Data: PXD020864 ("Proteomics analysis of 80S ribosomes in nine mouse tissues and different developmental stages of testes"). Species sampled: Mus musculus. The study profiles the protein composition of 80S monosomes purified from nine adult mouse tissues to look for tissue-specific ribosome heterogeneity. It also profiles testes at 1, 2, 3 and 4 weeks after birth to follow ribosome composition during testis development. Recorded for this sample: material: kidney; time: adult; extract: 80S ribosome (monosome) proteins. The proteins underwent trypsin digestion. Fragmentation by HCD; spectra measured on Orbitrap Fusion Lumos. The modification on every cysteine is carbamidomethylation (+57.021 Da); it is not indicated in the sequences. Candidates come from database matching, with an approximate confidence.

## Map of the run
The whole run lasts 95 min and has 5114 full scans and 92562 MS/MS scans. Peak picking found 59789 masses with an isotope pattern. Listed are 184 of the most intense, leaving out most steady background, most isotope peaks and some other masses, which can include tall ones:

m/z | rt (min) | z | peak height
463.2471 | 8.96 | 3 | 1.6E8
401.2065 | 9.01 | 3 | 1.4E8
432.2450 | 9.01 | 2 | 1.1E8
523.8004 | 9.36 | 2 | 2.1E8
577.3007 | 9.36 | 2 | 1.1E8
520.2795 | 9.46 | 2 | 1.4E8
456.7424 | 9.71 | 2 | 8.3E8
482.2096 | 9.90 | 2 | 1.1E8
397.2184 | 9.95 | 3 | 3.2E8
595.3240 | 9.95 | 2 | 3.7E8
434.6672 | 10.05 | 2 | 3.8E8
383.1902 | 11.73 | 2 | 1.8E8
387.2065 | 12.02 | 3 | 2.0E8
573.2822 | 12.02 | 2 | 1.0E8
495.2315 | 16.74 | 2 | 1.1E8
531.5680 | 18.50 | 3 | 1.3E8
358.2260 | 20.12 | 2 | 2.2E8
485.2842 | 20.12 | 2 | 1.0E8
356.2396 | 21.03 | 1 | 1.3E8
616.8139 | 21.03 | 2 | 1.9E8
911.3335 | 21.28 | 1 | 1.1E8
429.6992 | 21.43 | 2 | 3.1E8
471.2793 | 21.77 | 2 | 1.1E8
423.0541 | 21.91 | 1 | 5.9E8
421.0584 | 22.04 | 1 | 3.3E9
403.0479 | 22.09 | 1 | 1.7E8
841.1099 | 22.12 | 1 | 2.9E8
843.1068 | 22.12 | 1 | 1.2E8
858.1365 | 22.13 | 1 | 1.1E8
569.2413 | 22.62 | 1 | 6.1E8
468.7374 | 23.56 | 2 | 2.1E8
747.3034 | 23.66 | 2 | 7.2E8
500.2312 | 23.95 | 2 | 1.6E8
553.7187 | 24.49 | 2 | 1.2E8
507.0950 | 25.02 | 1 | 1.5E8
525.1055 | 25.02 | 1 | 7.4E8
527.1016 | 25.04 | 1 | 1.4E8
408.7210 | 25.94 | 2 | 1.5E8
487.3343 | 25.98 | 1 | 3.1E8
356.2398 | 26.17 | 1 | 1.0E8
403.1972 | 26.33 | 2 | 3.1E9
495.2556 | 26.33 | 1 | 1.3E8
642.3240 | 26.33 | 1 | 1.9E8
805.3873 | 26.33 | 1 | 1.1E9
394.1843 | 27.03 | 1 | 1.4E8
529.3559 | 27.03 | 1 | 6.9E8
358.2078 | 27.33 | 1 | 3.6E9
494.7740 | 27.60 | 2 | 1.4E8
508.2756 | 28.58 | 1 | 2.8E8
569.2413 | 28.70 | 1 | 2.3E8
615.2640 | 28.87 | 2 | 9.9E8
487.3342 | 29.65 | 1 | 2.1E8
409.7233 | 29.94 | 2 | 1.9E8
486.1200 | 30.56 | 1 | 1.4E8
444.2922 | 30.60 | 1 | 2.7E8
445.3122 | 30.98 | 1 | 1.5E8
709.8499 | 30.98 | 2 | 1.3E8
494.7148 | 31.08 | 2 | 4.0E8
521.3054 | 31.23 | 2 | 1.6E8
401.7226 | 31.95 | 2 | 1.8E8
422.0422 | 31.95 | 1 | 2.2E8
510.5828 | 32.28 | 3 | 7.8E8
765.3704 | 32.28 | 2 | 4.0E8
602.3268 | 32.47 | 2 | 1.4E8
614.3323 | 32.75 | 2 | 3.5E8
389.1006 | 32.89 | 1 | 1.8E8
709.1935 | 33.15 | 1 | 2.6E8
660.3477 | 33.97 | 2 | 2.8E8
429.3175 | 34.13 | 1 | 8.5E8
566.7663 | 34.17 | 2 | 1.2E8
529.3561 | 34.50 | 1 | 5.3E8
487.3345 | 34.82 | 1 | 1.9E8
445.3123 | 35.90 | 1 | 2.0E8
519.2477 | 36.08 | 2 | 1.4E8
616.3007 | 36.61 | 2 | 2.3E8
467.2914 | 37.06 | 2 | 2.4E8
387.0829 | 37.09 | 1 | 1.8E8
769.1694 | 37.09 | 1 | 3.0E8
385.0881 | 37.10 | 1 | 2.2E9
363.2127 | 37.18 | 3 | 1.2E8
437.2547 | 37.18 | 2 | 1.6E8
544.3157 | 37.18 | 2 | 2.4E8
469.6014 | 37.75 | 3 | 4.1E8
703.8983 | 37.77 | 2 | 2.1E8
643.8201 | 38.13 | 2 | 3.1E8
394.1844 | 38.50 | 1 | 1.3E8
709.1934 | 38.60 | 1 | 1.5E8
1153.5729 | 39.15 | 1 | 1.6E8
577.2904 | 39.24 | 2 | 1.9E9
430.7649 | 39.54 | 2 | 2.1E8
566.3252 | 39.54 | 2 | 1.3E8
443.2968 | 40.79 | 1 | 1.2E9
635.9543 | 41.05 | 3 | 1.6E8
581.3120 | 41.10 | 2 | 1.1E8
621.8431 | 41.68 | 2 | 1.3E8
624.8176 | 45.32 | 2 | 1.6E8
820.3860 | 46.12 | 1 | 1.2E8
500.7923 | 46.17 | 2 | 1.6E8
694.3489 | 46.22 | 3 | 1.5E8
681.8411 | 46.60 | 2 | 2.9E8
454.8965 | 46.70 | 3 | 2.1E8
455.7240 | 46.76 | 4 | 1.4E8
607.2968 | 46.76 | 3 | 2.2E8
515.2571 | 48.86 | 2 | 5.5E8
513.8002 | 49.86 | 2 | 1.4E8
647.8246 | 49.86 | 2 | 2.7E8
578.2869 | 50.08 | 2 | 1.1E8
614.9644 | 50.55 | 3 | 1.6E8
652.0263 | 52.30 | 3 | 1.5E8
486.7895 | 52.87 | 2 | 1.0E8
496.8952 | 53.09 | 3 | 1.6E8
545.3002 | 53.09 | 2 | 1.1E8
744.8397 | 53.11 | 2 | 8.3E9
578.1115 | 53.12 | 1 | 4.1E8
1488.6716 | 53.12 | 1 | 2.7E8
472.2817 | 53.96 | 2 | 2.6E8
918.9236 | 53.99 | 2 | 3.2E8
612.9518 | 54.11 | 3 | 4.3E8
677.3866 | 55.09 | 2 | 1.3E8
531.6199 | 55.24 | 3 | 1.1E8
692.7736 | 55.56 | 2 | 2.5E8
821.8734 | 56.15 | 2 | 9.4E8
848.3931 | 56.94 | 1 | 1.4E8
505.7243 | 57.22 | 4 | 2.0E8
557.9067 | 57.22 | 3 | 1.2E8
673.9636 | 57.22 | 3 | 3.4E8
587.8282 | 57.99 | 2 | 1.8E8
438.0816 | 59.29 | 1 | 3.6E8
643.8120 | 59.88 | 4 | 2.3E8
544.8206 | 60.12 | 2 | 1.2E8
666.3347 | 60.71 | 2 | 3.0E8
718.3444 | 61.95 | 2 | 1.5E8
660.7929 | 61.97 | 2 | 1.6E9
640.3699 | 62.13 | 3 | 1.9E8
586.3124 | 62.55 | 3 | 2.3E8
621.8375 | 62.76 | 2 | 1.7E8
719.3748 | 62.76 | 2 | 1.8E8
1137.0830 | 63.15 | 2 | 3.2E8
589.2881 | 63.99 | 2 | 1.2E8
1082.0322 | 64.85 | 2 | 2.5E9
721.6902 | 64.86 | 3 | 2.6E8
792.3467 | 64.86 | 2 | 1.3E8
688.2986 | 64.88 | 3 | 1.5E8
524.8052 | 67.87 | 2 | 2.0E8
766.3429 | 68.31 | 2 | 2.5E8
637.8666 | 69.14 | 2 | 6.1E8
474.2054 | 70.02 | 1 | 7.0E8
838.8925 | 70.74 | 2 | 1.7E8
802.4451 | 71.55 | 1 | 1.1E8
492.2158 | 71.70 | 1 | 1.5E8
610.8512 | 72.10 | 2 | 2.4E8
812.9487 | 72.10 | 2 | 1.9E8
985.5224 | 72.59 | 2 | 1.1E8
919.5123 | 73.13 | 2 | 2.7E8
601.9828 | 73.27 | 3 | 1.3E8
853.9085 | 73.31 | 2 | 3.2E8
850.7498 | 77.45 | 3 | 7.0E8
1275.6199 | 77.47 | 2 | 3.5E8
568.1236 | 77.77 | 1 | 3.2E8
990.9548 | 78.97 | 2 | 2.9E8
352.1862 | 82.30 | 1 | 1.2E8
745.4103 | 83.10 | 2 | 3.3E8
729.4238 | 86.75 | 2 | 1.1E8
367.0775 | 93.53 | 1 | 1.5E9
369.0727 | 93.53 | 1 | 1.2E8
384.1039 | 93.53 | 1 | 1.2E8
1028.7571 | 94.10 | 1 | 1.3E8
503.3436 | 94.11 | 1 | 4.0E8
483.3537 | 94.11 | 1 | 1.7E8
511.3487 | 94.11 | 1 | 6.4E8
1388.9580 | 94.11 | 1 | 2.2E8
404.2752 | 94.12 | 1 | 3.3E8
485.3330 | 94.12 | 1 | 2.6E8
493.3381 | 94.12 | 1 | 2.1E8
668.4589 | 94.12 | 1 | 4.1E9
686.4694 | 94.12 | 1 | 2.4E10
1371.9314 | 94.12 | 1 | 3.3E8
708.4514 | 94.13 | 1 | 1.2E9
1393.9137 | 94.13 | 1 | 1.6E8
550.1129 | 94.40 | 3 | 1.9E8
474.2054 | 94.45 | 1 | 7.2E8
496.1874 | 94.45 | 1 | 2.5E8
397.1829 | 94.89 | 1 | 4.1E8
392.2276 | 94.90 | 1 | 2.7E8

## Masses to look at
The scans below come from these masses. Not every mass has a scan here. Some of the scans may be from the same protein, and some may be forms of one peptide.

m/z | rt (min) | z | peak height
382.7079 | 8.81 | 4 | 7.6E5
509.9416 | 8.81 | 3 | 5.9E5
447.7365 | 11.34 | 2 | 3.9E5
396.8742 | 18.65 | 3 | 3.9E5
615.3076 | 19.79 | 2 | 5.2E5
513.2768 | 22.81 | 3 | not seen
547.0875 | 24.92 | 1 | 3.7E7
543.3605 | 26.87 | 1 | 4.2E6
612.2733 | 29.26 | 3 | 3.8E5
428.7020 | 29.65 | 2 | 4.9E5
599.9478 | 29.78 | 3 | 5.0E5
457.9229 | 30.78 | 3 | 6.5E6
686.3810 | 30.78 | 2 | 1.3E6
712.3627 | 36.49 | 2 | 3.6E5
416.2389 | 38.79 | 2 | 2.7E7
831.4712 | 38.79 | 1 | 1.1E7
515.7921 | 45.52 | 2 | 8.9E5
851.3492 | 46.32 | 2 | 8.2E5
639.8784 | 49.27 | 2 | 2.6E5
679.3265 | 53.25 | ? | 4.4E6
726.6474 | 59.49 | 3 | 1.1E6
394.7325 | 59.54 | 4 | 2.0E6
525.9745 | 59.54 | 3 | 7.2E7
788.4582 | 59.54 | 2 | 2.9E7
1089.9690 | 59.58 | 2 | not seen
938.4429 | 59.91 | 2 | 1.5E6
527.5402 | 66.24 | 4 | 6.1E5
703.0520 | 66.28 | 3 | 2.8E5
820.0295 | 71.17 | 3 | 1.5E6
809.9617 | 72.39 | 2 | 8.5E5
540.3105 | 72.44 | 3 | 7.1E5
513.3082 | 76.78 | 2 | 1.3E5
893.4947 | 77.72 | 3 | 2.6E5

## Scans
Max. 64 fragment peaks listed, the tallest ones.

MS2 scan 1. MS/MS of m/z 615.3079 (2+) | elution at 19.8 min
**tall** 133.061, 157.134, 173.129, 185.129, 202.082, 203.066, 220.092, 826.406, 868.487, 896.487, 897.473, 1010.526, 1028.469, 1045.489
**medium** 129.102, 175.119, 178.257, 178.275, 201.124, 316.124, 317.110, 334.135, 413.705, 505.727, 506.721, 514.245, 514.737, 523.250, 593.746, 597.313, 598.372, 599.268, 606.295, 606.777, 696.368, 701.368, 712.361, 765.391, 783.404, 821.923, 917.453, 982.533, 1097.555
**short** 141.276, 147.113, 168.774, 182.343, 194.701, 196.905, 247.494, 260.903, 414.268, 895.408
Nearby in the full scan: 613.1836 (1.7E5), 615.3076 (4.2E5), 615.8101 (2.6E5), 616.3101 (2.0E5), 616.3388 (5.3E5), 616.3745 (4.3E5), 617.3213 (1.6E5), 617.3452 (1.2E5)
Proposed peptide: LAPREESLNSN
Probability correct: 99%
Other contenders: n/a
From: Ribosome quality control complex subunit NEMF (Nemf, Q8CCP0)
Peak identities:
mz,ion
1010.526,b9
896.487,b8
220.092,y2
157.134,a2
1045.489,y9
133.061,y1
1028.469,y9-NH3
185.129,b2
173.129,internal-SL-CO
203.066,y2-NH3
202.082,y2-H2O
868.487,a8
783.404,b7
1097.555,b10
514.737,y9-NH3++
696.368,b6
712.361,internal-PREESL
514.245,y9-H2O++
523.250,y9++
316.124,y3-H2O
317.110,y3-NH3
765.391,b7-H2O
201.124,internal-SL
982.533,a9
334.135,y3

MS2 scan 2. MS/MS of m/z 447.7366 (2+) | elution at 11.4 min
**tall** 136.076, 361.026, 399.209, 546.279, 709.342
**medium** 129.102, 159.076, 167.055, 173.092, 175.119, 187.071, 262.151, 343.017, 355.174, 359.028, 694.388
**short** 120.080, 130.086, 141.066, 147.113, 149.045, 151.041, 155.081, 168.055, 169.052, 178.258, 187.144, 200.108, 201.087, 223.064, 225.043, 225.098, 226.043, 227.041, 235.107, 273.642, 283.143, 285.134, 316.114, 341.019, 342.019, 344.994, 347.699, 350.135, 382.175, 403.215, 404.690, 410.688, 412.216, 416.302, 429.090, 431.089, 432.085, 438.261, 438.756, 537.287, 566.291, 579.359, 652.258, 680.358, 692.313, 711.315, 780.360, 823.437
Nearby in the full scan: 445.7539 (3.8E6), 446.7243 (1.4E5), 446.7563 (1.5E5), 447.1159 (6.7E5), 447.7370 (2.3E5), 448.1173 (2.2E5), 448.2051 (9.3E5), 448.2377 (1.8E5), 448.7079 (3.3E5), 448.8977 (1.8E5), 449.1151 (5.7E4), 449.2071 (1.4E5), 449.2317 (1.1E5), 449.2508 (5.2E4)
Proposed peptide: AEDYLRK
Probability correct: 99%
Other contenders: n/a
From: Ribosome quality control complex subunit NEMF (Nemf, Q8CCP0)
Peak identities:
mz,ion
136.076,Imm-Y
694.388,y5
173.092,a2
129.102,y1-H2O
579.359,y4
201.087,b2
403.215,y6-H2O++
147.113,y1
823.437,y6
347.699,y5++
316.114,b3
416.302,y3
130.086,y1-NH3
412.216,y6++
Probable second peptide in the scan: GEYFHSR (2+, m/z 448.21): y1 175.119, b2 187.071, y2 262.151, b3 350.135, y3 399.209, y4 546.279, y5 709.342

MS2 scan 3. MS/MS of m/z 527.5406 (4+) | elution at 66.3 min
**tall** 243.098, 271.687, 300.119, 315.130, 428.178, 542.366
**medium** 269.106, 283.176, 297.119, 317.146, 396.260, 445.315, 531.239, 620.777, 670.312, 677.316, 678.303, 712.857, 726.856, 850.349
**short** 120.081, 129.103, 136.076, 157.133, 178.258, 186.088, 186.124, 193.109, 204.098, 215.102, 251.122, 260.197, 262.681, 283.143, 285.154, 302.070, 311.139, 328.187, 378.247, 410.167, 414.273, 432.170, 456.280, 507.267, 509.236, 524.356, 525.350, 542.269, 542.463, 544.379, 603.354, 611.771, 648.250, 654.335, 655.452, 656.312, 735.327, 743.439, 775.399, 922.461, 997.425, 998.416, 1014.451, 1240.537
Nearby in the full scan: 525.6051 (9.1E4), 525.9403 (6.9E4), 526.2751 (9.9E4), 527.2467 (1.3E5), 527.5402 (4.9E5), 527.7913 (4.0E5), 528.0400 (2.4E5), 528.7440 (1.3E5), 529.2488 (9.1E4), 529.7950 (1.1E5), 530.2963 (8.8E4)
Proposed peptide: HMYVFGDFKDVLIPGKLK
Probability correct: 99%
Other contenders: n/a
From: Endoplasmic reticulum resident protein 44 (Erp44, Q9D1Q6)
Peak identities:
mz,ion
542.366,y5
271.687,y5++
620.777,b10++
670.312,b11++
396.260,internal-IPGK
269.106,b2
726.856,b12++
531.239,b4
445.315,y4
283.176,internal-PGK
678.303,b5
850.349,b7
997.425,b8
129.103,y1-H2O
120.081,Imm-F
432.170,b3
456.280,internal-KDVL
215.102,internal-DV
611.771,b10-H2O++
186.124,internal-GK
260.197,y2
328.187,internal-DVL
655.452,y6
136.076,Imm-Y
735.327,b6
1240.537,b10

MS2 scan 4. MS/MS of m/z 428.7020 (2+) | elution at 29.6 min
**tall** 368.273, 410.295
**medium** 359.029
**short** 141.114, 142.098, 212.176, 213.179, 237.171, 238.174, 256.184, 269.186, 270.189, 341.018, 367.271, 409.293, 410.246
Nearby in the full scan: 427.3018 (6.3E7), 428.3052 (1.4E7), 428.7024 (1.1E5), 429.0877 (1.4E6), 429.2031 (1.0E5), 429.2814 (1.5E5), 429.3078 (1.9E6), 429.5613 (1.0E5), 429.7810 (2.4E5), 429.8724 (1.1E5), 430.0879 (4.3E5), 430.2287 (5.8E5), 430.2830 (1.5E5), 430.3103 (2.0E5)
Proposed peptide: [Acetyl]-MEPGQPR
Probability correct: 60%
Other contenders: n/a
From: Cytosolic 5'-nucleotidase 1A (Nt5c1a, A3KFX0), if the peptide is right
Peak identities: nothing assigned

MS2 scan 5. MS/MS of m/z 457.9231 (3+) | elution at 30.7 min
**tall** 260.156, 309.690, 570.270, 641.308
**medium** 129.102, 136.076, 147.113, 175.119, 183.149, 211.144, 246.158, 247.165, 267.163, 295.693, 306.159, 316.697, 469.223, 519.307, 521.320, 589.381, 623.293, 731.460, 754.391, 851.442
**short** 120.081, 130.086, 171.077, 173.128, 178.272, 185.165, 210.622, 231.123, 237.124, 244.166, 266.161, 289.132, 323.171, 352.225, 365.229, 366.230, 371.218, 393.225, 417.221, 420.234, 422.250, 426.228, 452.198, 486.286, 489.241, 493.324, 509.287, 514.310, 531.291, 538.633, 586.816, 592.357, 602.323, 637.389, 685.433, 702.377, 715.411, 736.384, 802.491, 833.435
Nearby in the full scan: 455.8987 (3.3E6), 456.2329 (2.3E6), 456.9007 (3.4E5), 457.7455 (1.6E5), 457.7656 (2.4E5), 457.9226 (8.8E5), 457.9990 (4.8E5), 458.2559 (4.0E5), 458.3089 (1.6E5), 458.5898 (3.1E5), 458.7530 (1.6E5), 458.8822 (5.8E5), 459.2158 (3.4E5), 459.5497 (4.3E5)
Proposed peptide: KHGVVPLATYMR
Probability correct: 99%
Other contenders: n/a
From: Large ribosomal subunit protein eL21 (Rpl21, O09167)
Peak identities:
mz,ion
641.308,y5
570.270,y4
309.690,b6++
754.391,y6
521.320,b5
183.149,internal-PL-CO
469.223,y3
851.442,y7
175.119,y1
623.293,y5-H2O
136.076,Imm-Y
306.159,y2
731.460,b7
211.144,internal-PL
422.250,b4
426.228,y7++
393.225,internal-HGVV
493.324,a5
736.384,y6-H2O
366.230,b7++
266.161,b2
289.132,y2-NH3
417.221,y7-H2O++
833.435,y7-H2O
452.198,y3-NH3
802.491,b8

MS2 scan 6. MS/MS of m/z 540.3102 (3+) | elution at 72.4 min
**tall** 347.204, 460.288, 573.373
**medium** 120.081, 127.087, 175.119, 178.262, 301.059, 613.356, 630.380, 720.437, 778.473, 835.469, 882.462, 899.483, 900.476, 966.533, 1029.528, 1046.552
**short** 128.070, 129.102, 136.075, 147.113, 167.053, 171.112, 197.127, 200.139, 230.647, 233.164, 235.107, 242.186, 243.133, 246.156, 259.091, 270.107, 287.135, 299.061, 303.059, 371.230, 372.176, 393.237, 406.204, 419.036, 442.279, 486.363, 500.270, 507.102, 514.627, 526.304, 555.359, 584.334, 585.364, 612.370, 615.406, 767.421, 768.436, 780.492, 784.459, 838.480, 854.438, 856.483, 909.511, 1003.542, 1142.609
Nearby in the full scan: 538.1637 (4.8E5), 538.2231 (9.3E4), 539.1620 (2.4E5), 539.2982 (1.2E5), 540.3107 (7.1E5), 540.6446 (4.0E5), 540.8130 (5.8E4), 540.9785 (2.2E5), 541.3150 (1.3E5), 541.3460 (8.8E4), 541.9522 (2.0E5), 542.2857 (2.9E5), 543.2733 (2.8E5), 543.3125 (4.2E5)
Proposed peptide: KIEEIK[Carbamyl]DFLLTAR
Probability correct: 90%
Other contenders: n/a
From: Large ribosomal subunit protein eL38 (Rpl38, Q9JJI8)
Peak identities:
mz,ion
460.288,y4
347.204,y3
573.373,y5
835.469,y7
120.081,Imm-F
613.356,b5
882.462,b7-NH3
899.483,b7
1029.528,b8-NH3
720.437,y6
175.119,y1
1046.552,b8
500.270,b4
372.176,internal-IEE
1142.609,b9-NH3
246.156,y2
585.364,a5
230.647,y4++
442.279,y4-H2O
371.230,b3
242.186,b2
555.359,y5-H2O
784.459,b6
259.091,internal-EE
243.133,internal-IE
287.135,internal-K[Carbamyl]D

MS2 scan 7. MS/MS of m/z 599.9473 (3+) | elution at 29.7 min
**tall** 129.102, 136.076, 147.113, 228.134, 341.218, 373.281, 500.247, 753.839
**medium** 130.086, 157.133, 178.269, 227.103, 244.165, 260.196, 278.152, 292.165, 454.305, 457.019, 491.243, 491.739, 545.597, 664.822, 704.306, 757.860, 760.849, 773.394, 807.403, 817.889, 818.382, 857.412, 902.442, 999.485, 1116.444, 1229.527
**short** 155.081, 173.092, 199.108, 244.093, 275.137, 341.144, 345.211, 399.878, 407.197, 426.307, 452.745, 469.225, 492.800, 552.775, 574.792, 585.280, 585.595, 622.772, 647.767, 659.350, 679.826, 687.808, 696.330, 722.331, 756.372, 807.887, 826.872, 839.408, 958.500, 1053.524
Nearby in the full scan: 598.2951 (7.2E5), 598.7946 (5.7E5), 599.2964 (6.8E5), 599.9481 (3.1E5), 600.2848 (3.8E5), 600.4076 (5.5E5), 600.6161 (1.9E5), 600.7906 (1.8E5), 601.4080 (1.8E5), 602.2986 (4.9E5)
Proposed peptide: YKDQDDEDRELIMK
Probability correct: 99%
Other contenders: n/a
From: Ribosome quality control complex subunit NEMF (Nemf, Q8CCP0)
Peak identities:
mz,ion
129.102,y1-H2O
753.839,y12++
147.113,y1
136.076,Imm-Y
545.597,y13+++
278.152,y2
130.086,y1-NH3
704.306,b11++
817.889,y13++
760.849,b12++
292.165,b2
696.330,y11++
687.808,y11-NH3++
275.137,b2-NH3
574.792,y9++
647.767,b10++
407.197,b3
452.745,y7++
Probable second peptide in the scan: EAPENWQTPK (2+, m/z 600.28): y2 244.165, y5 659.350, y6 773.394, y7 902.442, y8 999.485

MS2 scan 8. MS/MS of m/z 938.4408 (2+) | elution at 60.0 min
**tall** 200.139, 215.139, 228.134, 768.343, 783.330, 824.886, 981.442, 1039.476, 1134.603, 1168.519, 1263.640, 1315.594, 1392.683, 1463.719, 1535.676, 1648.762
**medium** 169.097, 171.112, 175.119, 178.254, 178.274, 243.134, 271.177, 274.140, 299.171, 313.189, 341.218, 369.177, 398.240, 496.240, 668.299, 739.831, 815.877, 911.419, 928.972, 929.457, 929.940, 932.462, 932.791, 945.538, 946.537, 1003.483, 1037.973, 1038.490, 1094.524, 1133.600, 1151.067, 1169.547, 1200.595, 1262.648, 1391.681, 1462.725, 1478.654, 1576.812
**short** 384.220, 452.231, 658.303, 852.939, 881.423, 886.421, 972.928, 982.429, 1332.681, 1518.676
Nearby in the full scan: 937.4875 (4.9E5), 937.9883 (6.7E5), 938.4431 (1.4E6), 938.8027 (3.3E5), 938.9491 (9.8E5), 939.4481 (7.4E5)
Proposed peptide: NIIGYFEQKDSENYR
Probability correct: 90%
Other contenders: n/a
From: Endoplasmic reticulum resident protein 44 (Erp44, Q9D1Q6)
Peak identities:
mz,ion
1535.676,y12
228.134,b2
200.139,a2
824.886,y13++
1315.594,y10
1648.762,y13
768.343,y12++
1039.476,y8
1168.519,y9
783.330,y6
668.299,y5
929.940,parent-NH3++
175.119,y1
1478.654,y11
911.419,y7
341.218,b3
739.831,y11++
398.240,b4
171.112,internal-IG
815.877,y13-H2O++
881.423,y14++
658.303,y10++
452.231,y3

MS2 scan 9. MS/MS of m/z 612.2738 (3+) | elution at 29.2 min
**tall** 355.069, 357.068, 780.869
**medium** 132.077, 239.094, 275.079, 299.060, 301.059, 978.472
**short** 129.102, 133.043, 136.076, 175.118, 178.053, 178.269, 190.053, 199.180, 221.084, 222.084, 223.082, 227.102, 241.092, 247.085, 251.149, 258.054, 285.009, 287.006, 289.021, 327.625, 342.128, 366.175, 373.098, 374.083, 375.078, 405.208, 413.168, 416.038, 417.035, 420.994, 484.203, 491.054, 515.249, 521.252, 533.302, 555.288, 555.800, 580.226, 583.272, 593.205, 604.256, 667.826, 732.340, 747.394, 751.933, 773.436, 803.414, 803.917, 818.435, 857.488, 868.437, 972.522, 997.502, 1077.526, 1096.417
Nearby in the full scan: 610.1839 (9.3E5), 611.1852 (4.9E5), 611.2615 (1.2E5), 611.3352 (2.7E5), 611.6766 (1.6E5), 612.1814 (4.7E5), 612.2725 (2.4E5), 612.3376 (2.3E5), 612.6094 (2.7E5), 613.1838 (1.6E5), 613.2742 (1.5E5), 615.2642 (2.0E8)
Proposed peptide: NCPEDAAVCAVDKNGSK
Probability correct: 99%
Other contenders: n/a
From: Cation-independent mannose-6-phosphate receptor (Igf2r, Q07113)
Peak identities:
mz,ion
780.869,y15++
275.079,b2
978.472,y9
1077.526,y10
732.340,y14++
247.085,a2
533.302,y5
667.826,y13++
747.394,y7
818.435,y8
258.054,b2-NH3
133.043,Imm-C(cam)
129.102,y1-H2O
405.208,y4

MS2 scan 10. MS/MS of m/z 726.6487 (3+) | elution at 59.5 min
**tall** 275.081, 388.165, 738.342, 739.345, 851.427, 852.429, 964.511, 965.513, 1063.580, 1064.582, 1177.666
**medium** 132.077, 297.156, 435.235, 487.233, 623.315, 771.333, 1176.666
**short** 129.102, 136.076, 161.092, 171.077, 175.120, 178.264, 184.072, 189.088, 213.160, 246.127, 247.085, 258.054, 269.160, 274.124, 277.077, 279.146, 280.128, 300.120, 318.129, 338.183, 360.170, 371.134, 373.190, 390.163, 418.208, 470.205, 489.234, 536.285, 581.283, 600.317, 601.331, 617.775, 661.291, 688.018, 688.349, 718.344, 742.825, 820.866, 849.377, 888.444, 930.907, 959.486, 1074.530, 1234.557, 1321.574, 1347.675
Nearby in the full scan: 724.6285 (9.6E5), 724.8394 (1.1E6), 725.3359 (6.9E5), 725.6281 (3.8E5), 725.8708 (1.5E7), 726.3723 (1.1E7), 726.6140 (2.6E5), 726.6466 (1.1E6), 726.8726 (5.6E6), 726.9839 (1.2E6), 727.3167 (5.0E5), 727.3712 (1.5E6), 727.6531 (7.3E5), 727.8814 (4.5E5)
Proposed peptide: STEYGVGYSCDAGLHGWYR
Probability correct: 90%
Other contenders: n/a
From: Uromodulin (Umod, Q91X17)
Peak identities:
mz,ion
771.333,y13++
300.120,b3-H2O
718.344,y5
581.283,y4
661.291,y11++
171.077,b2-H2O
849.377,y15++
1321.574,y11
175.120,y1
888.444,y7
959.486,y8
136.076,Imm-Y
318.129,b3
930.907,y16++
161.092,a2
189.088,b2
1234.557,y10
338.183,y2
742.825,y12++
820.866,y14++
617.775,y10++

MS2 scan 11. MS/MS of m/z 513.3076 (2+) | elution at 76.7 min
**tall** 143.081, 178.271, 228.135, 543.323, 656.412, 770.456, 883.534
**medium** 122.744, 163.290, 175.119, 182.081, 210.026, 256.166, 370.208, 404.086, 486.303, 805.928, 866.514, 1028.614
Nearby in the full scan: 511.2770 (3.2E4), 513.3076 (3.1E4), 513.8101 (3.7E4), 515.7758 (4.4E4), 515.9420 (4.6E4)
Proposed peptide: [Carbamyl]-VLNLGPITR
Probability correct: 85%
Other contenders: n/a
From: Uromodulin (Umod, Q91X17)
Peak identities:
mz,ion
543.323,y5
770.456,y7
143.081,b1
228.135,internal-LN
883.534,y8
656.412,y6
486.303,y4
866.514,y8-NH3
370.208,b3
256.166,b2
175.119,y1

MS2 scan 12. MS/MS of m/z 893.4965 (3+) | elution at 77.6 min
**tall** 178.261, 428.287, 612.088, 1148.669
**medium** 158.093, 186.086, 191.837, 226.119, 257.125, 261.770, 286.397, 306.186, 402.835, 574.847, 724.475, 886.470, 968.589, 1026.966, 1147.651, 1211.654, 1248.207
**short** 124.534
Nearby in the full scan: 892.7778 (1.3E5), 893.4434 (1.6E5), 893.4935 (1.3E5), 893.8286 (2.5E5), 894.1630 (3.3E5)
Proposed peptide: NAAENMLEILGFKVPQAQPAKPALK
Probability correct: 60%
Other contenders: n/a
From: Double-stranded RNA-binding protein Staufen homolog 1 (Stau1, Q9Z108), if the peptide is right
Peak identities:
mz,ion
1148.669,y11
428.287,y4
574.847,y11++
186.086,b2
158.093,a2
724.475,y7
257.125,b3

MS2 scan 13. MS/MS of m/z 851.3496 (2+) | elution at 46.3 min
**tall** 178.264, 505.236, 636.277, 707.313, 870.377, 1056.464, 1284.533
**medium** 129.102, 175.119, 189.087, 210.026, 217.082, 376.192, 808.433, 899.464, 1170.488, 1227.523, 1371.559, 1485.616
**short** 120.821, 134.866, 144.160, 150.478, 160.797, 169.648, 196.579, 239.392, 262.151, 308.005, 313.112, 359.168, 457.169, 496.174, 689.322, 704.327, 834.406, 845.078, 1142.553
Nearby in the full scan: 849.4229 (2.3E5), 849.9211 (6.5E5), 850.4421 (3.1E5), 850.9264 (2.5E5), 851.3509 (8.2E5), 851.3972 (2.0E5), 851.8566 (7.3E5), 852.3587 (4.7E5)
Proposed peptide: SEGGSGGNWYAMENSR
Probability correct: 99%
Other contenders: n/a
From: Cation-independent mannose-6-phosphate receptor (Igf2r, Q07113)
Peak identities:
mz,ion
870.377,y7
707.313,y6
636.277,y5
1056.464,y8
1284.533,y11
505.236,y4
1227.523,y10
1485.616,y14
376.192,y3
1170.488,y9
217.082,b2
1371.559,y12
189.087,a2
175.119,y1
262.151,y2
457.169,b6-H2O
359.168,y3-NH3
313.112,b4-H2O

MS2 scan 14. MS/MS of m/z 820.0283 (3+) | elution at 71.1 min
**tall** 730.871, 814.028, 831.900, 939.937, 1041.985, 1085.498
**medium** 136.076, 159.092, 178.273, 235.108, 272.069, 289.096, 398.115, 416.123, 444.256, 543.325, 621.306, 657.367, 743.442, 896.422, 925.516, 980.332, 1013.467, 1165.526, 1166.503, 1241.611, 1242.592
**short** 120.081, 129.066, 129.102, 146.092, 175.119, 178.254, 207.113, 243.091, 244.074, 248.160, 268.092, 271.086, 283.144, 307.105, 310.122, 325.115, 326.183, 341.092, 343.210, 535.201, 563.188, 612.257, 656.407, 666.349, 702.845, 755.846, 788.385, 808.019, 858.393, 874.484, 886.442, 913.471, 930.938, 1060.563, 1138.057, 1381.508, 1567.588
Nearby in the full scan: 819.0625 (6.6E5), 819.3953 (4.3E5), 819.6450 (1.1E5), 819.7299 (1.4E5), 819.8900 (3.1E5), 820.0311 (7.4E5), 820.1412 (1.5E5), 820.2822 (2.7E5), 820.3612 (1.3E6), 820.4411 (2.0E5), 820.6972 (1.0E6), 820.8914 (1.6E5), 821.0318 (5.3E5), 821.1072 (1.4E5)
Proposed peptide: QCSGFSESDERDWMSIVTPAR
Probability correct: 99%
Other contenders: n/a
From: Uromodulin (Umod, Q91X17)
Peak identities:
mz,ion
814.028,parent-H2O+++
1085.498,y19++
939.937,y16++
730.871,y12++
1041.985,y18++
831.900,y14++
743.442,y7
1013.467,y17++
416.123,b4-NH3
543.325,y5
896.422,y15++
444.256,y4
272.069,b2-NH3
289.096,b2
159.092,Imm-W
235.108,internal-FS
788.385,y13++
1381.508,b12-NH3
175.119,y1
1060.563,y9
874.484,y8
930.938,y16-H2O++
120.081,Imm-F
326.183,y3-NH3
343.210,y3
666.349,y11++
207.113,internal-FS-CO
271.086,b2-H2O
656.407,y6
563.188,b5-NH3
1567.588,b13-NH3

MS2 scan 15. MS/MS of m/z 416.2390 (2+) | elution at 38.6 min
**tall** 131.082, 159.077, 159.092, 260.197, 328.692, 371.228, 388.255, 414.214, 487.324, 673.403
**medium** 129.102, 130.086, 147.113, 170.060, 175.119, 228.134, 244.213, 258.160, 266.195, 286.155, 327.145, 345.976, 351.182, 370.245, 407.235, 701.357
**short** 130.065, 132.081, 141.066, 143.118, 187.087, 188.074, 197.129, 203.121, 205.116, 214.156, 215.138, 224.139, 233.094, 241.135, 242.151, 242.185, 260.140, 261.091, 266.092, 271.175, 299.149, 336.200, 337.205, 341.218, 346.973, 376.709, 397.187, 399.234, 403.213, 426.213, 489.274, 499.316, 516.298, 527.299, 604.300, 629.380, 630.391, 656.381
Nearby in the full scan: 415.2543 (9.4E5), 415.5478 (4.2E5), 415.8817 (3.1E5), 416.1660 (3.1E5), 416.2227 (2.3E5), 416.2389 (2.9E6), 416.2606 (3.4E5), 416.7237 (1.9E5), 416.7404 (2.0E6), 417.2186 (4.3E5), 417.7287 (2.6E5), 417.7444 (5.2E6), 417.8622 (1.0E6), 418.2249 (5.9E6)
Proposed peptide: GTWVQLK
Probability correct: 99%
Other contenders: n/a
From: Large ribosomal subunit protein eL21 (Rpl21, O09167)
Peak identities:
mz,ion
487.324,y4
159.092,Imm-W
673.403,y5
328.692,y5-NH3++
131.082,a2
260.197,y2
414.214,internal-WVQ
388.255,y3
371.228,y3-NH3
159.077,b2
370.245,y3-H2O
147.113,y1
228.134,internal-VQ
258.160,internal-WV-CO
129.102,y1-H2O
327.145,b3-H2O
286.155,internal-WV
407.235,parent-H2O++
130.086,y1-NH3
242.151,internal-QL
341.218,internal-VQL
337.205,y5++
141.066,b2-H2O
527.299,internal-WVQL
214.156,internal-QL-CO
656.381,y5-NH3
242.185,y2-H2O
426.213,b4-H2O

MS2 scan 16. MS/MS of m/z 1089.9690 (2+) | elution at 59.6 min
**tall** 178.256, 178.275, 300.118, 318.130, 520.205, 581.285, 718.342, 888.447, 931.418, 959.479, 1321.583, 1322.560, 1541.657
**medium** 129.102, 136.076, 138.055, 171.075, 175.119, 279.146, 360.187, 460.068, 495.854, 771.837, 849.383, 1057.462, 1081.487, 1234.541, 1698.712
Proposed peptide: STEYGVGYSCDAGLHGWYR selected as M+1
Probability correct: 99%
Other contenders: n/a
From: Uromodulin (Umod, Q91X17)
Peak identities:
mz,ion
1541.657,y13
1321.583,y11
581.285,y4
959.479,y8
718.342,y5
300.118,b3-H2O
318.130,b3
520.205,b5-H2O
888.447,y7
1234.541,y10
171.075,b2-H2O
849.383,y15++
175.119,y1
136.076,Imm-Y

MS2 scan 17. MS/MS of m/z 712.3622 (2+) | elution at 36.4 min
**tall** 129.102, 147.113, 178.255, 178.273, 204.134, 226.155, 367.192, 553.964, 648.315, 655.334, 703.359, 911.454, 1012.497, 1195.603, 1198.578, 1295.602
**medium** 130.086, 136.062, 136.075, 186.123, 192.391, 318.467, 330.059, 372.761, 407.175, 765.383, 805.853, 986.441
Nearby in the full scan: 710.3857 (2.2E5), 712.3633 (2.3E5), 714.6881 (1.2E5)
Proposed peptide: KPWTAVDTSAYGK
Probability correct: 99%
Other contenders: n/a
From: Cation-independent mannose-6-phosphate receptor (Igf2r, Q07113)
Peak identities:
mz,ion
703.359,parent-H2O++
129.102,y1-H2O
204.134,y2
226.155,b2
1012.497,y10
648.315,y12++
1295.602,y12
911.454,y9
1198.578,y11
147.113,y1
367.192,y3
136.075,Imm-Y
186.123,y2-H2O
130.086,y1-NH3

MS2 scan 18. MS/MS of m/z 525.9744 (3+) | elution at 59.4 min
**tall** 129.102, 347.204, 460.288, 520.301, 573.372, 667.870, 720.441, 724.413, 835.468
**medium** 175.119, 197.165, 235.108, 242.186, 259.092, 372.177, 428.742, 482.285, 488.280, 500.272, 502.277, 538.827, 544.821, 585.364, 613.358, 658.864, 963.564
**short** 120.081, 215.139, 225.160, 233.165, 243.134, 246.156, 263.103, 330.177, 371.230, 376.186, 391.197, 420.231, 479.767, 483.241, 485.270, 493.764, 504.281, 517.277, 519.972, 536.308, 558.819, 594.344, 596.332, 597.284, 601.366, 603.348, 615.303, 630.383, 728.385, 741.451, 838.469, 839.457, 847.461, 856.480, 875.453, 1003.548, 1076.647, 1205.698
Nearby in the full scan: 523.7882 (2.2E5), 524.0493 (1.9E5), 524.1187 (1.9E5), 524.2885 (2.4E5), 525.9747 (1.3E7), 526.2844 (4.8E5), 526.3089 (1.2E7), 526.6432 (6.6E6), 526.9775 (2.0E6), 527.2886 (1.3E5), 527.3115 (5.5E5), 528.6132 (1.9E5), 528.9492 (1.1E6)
Relative to scan 6, this peptide measures about 43.01 Da lighter. Recurring here: scan 6's b5, y1, y2, y3, y4, y5, y6 and y7. Shifted by that mass: scan 6's b6 to 741.451, b7 to 856.480, b8 to 1003.548.
Proposed peptide: KIEEIKDFLLTAR
Probability correct: 99%
Other contenders: n/a
From: Large ribosomal subunit protein eL38 (Rpl38, Q9JJI8)
Peak identities:
mz,ion
460.288,y4
835.468,y7
573.372,y5
667.870,y11++
720.441,y6
724.413,y12++
347.204,y3
520.301,parent-NH3+++
613.358,b5
963.564,y8
658.864,y11-H2O++
372.177,internal-IEE
482.285,y8++
428.742,b7++
175.119,y1
538.827,y9++
259.092,internal-EE
242.186,b2
502.277,b8++
500.272,b4
585.364,a5
235.108,internal-DF-CO
420.231,b7-NH3++
741.451,b6
243.134,internal-IE
483.241,b4-NH3
120.081,Imm-F
263.103,internal-DF
594.344,y10-H2O++
856.480,b7
603.348,y10++
1076.647,y9
504.281,internal-IKDF
246.156,y2
596.332,b5-NH3
493.764,b8-NH3++
215.139,internal-LT
838.469,b7-H2O
519.972,parent-H2O+++
225.160,b2-NH3
839.457,b7-NH3
376.186,internal-DFL
371.230,b3
1003.548,b8
1205.698,y10
330.177,y3-NH3
558.819,b9++
391.197,internal-KDF

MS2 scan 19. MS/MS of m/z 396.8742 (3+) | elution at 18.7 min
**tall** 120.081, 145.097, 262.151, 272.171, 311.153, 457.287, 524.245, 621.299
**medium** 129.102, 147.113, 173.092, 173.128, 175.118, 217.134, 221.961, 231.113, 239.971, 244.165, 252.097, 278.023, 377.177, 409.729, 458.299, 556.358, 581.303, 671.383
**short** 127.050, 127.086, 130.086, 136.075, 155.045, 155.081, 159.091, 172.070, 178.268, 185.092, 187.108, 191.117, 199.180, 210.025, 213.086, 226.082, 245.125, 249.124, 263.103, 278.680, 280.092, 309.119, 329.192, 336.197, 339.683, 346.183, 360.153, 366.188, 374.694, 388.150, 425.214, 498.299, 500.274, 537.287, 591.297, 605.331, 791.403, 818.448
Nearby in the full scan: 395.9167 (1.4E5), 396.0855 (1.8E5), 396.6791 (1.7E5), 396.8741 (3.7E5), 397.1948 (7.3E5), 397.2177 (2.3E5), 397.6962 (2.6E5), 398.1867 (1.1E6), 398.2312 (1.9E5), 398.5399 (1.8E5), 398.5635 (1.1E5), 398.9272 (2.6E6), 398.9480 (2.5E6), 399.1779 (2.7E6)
Proposed peptide: GNQAFDVGRPK
Probability correct: 99%
Other contenders: n/a
From: Cation-independent mannose-6-phosphate receptor (Igf2r, Q07113)
Peak identities:
mz,ion
457.287,y4
120.081,Imm-F
671.383,y6
129.102,y1-H2O
556.358,y5
147.113,y1
409.729,y7++
244.165,y2
278.680,y5++
155.045,b2-NH3
172.070,b2
130.086,y1-NH3
818.448,y7
500.274,y9-H2O++
336.197,y6++

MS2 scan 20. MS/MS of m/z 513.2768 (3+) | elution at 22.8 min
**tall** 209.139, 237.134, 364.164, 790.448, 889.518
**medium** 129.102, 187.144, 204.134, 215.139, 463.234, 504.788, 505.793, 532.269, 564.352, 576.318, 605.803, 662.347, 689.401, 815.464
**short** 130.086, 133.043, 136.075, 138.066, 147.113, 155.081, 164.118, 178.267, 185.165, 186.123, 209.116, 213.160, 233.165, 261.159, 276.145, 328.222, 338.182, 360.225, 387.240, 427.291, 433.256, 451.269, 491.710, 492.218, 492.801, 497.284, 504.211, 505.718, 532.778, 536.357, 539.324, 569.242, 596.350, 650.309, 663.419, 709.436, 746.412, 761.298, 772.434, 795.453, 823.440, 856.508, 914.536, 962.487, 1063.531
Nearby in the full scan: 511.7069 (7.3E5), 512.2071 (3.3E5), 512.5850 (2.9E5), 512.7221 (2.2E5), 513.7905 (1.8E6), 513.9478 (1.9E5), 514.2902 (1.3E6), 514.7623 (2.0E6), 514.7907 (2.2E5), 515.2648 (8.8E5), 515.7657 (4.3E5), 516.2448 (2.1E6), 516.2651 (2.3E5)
Proposed peptide: TLLFTSEGEKEKR
Probability correct: 90%
Other contenders: n/a
From: Carbonic anhydrase 5B, mitochondrial (Ca5b, Q9QZA0)
Peak identities:
mz,ion
187.144,a2
662.347,y11++
215.139,b2
605.803,y10++
689.401,y5
532.269,y9++
328.222,b3
962.487,y8
746.412,y6
1063.531,y9
Probable second peptide in the scan: HVTLLVCGK (2+, m/z 513.79): y1 147.113, y2 204.134, b2 237.134, b3 338.182, y3 364.164, y4 463.234, b5 564.352, y5 576.318, b6 663.419, y7 790.448, y8 889.518

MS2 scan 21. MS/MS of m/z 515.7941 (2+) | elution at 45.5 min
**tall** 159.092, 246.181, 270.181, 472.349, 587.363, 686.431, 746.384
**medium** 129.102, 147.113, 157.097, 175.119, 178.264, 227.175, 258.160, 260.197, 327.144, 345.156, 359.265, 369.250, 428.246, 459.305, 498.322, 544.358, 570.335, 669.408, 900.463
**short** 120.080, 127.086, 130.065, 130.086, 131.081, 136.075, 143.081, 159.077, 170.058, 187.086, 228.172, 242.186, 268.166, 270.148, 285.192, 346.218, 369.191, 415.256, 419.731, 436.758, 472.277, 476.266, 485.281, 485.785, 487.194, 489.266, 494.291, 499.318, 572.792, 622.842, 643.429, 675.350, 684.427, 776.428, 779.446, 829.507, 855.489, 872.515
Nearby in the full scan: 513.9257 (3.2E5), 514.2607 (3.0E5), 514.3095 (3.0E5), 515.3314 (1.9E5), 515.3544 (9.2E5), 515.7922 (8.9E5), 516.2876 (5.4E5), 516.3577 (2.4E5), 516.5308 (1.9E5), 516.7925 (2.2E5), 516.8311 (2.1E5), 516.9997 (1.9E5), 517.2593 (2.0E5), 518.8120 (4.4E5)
Against scan 15, this peptide measures about 199.11 Da heavier. The peaks in common include scan 15's b2. Shifted by that mass: that scan's y1 to 346.218 (y2 here), y2 to 459.305 (y3 here), y3 to 587.363 (y4 here), y4 to 686.431 (y5 here), y5 to 872.515 (y6 here).
Proposed peptide: GTWVQLK[Carbamyl]R
Probability correct: 90%
Other contenders: n/a
From: Large ribosomal subunit protein eL21 (Rpl21, O09167)
Peak identities:
mz,ion
587.363,y4
159.092,Imm-W
686.431,y5
327.144,b3-H2O
175.119,y1
459.305,y3
570.335,y4-NH3
428.246,y6-NH3++
669.408,y5-NH3
345.156,b3
872.515,y6
131.081,a2
159.077,b2
855.489,y6-NH3
346.218,y2
419.731,b7-H2O++
436.758,y6++

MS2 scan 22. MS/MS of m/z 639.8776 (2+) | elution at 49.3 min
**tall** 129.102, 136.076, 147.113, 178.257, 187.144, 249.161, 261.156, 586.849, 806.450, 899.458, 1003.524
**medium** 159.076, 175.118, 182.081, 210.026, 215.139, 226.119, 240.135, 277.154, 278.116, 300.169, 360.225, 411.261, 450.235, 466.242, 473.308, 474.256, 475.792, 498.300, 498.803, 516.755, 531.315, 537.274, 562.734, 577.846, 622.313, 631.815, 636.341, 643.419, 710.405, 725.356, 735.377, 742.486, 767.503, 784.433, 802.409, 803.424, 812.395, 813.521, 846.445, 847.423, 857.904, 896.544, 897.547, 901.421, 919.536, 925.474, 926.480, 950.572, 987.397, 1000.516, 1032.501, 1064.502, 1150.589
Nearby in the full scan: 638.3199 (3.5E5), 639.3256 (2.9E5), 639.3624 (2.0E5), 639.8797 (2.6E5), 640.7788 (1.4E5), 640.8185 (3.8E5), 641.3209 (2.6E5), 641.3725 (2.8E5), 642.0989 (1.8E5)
Proposed peptide: VTQHAVGIIVNK
Probability correct: 99%
Other contenders: n/a
From: Large ribosomal subunit protein eL21 (Rpl21, O09167)
Peak identities:
mz,ion
129.102,y1-H2O
147.113,y1
261.156,y2
806.450,b8
919.536,b9
813.521,y8
360.225,y3
950.572,y9
636.341,b6
742.486,y7
475.792,y9++
531.315,y10-NH3++
466.242,b4
473.308,y4
537.274,b5
643.419,y6

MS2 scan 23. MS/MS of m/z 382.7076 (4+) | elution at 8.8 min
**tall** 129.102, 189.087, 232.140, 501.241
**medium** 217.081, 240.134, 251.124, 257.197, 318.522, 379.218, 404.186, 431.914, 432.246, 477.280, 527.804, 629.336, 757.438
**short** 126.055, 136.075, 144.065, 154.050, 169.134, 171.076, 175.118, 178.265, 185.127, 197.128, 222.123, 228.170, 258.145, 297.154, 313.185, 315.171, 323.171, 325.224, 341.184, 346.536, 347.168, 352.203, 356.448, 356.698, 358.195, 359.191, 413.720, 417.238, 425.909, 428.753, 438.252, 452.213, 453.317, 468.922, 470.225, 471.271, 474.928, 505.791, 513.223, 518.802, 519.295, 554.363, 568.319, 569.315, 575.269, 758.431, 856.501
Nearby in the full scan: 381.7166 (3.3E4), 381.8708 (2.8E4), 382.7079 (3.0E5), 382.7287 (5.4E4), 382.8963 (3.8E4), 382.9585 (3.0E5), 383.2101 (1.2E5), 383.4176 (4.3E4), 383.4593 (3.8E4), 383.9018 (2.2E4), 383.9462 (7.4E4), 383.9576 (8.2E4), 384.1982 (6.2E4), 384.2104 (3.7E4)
Proposed peptide: SEEKTPVKKPGDGR
Probability correct: 99%
Other contenders: n/a
From: Double-stranded RNA-binding protein Staufen homolog 1 (Stau1, Q9Z108)
Peak identities:
mz,ion
501.241,y5
189.087,a2
232.140,y2
477.280,y9++
251.124,y5++
379.218,y7++
240.134,internal-EK-H2O
217.081,b2
629.336,y6
318.522,y9+++
527.804,y10++
757.438,y7
257.197,internal-KK
404.186,y4
169.134,internal-PV-CO
315.171,y6++
325.224,internal-PVK
428.753,y8++
341.184,internal-EKT-H2O
197.128,internal-PV
258.145,internal-EK
575.269,b5
228.170,internal-VK
453.317,internal-PVKK
359.191,internal-EKT
175.118,y1
347.168,y3
352.203,y10+++
519.295,y10-NH3++
856.501,y8
518.802,y10-H2O++

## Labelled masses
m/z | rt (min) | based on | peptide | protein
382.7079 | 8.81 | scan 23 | SEEKTPVKKPGDGR | Stau1
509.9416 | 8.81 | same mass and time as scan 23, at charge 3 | SEEKTPVKKPGDGR | Stau1
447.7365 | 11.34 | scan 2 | AEDYLRK | Nemf
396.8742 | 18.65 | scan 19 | GNQAFDVGRPK | Igf2r
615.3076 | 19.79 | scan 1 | LAPREESLNSN | Nemf
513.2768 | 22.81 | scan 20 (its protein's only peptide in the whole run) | TLLFTSEGEKEKR | Ca5b (rests on one peptide)
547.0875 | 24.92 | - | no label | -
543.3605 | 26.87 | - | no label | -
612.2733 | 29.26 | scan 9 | NCPEDAAVCAVDKNGSK | Igf2r
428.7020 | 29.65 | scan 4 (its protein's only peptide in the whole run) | [Acetyl]-MEPGQPR (uncertain) | Nt5c1a, if the peptide is right (rests on one peptide)
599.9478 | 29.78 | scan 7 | YKDQDDEDRELIMK | Nemf
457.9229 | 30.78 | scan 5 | KHGVVPLATYMR | Rpl21
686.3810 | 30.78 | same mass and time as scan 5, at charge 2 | KHGVVPLATYMR | Rpl21
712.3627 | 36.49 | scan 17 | KPWTAVDTSAYGK | Igf2r
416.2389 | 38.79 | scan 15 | GTWVQLK | Rpl21
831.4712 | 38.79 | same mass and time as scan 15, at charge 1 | GTWVQLK | Rpl21
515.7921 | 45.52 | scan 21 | GTWVQLK[Carbamyl]R | Rpl21
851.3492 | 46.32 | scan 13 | SEGGSGGNWYAMENSR | Igf2r
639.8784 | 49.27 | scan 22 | VTQHAVGIIVNK | Rpl21
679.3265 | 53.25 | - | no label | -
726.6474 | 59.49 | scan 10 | STEYGVGYSCDAGLHGWYR | Umod
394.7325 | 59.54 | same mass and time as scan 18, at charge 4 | KIEEIKDFLLTAR | Rpl38
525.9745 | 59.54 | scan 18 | KIEEIKDFLLTAR | Rpl38
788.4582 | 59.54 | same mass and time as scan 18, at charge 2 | KIEEIKDFLLTAR | Rpl38
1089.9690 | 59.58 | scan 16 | STEYGVGYSCDAGLHGWYR selected as M+1 | Umod
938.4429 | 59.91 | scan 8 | NIIGYFEQKDSENYR | Erp44
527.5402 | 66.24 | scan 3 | HMYVFGDFKDVLIPGKLK | Erp44
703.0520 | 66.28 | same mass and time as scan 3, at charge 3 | HMYVFGDFKDVLIPGKLK | Erp44
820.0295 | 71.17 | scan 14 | QCSGFSESDERDWMSIVTPAR | Umod
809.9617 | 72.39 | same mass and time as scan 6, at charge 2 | KIEEIK[Carbamyl]DFLLTAR | Rpl38
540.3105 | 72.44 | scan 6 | KIEEIK[Carbamyl]DFLLTAR | Rpl38
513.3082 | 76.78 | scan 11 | [Carbamyl]-VLNLGPITR | Umod
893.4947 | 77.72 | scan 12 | NAAENMLEILGFKVPQAQPAKPALK (uncertain) | Stau1, if the peptide is right

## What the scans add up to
- Scans 1, 2 and 7: 3 peptides of Ribosome quality control complex subunit NEMF (Nemf, Q8CCP0). These scans cover residues 232-238, 785-795 and 872-885 of its 1064 residues.
- Scans 3 and 8: 2 peptides of Endoplasmic reticulum resident protein 44 (Erp44, Q9D1Q6). These scans cover residues 162-176 and 328-345 of its 406 residues.
- Scans 5, 15, 21 and 22: 4 peptides of Large ribosomal subunit protein eL21 (Rpl21, O09167). These scans cover residues 21-32, 67-78 and 123-130 of its 160 residues.
- Scans 9, 13, 17 and 19: 4 peptides of Cation-independent mannose-6-phosphate receptor (Igf2r, Q07113). These scans cover residues 234-244, 524-540, 779-794 and 1097-1109 of its 2483 residues.
- Scans 10, 11, 14 and 16: 3 peptides of Uromodulin (Umod, Q91X17). These scans cover residues 187-205, 366-386 and 599-607 of its 642 residues.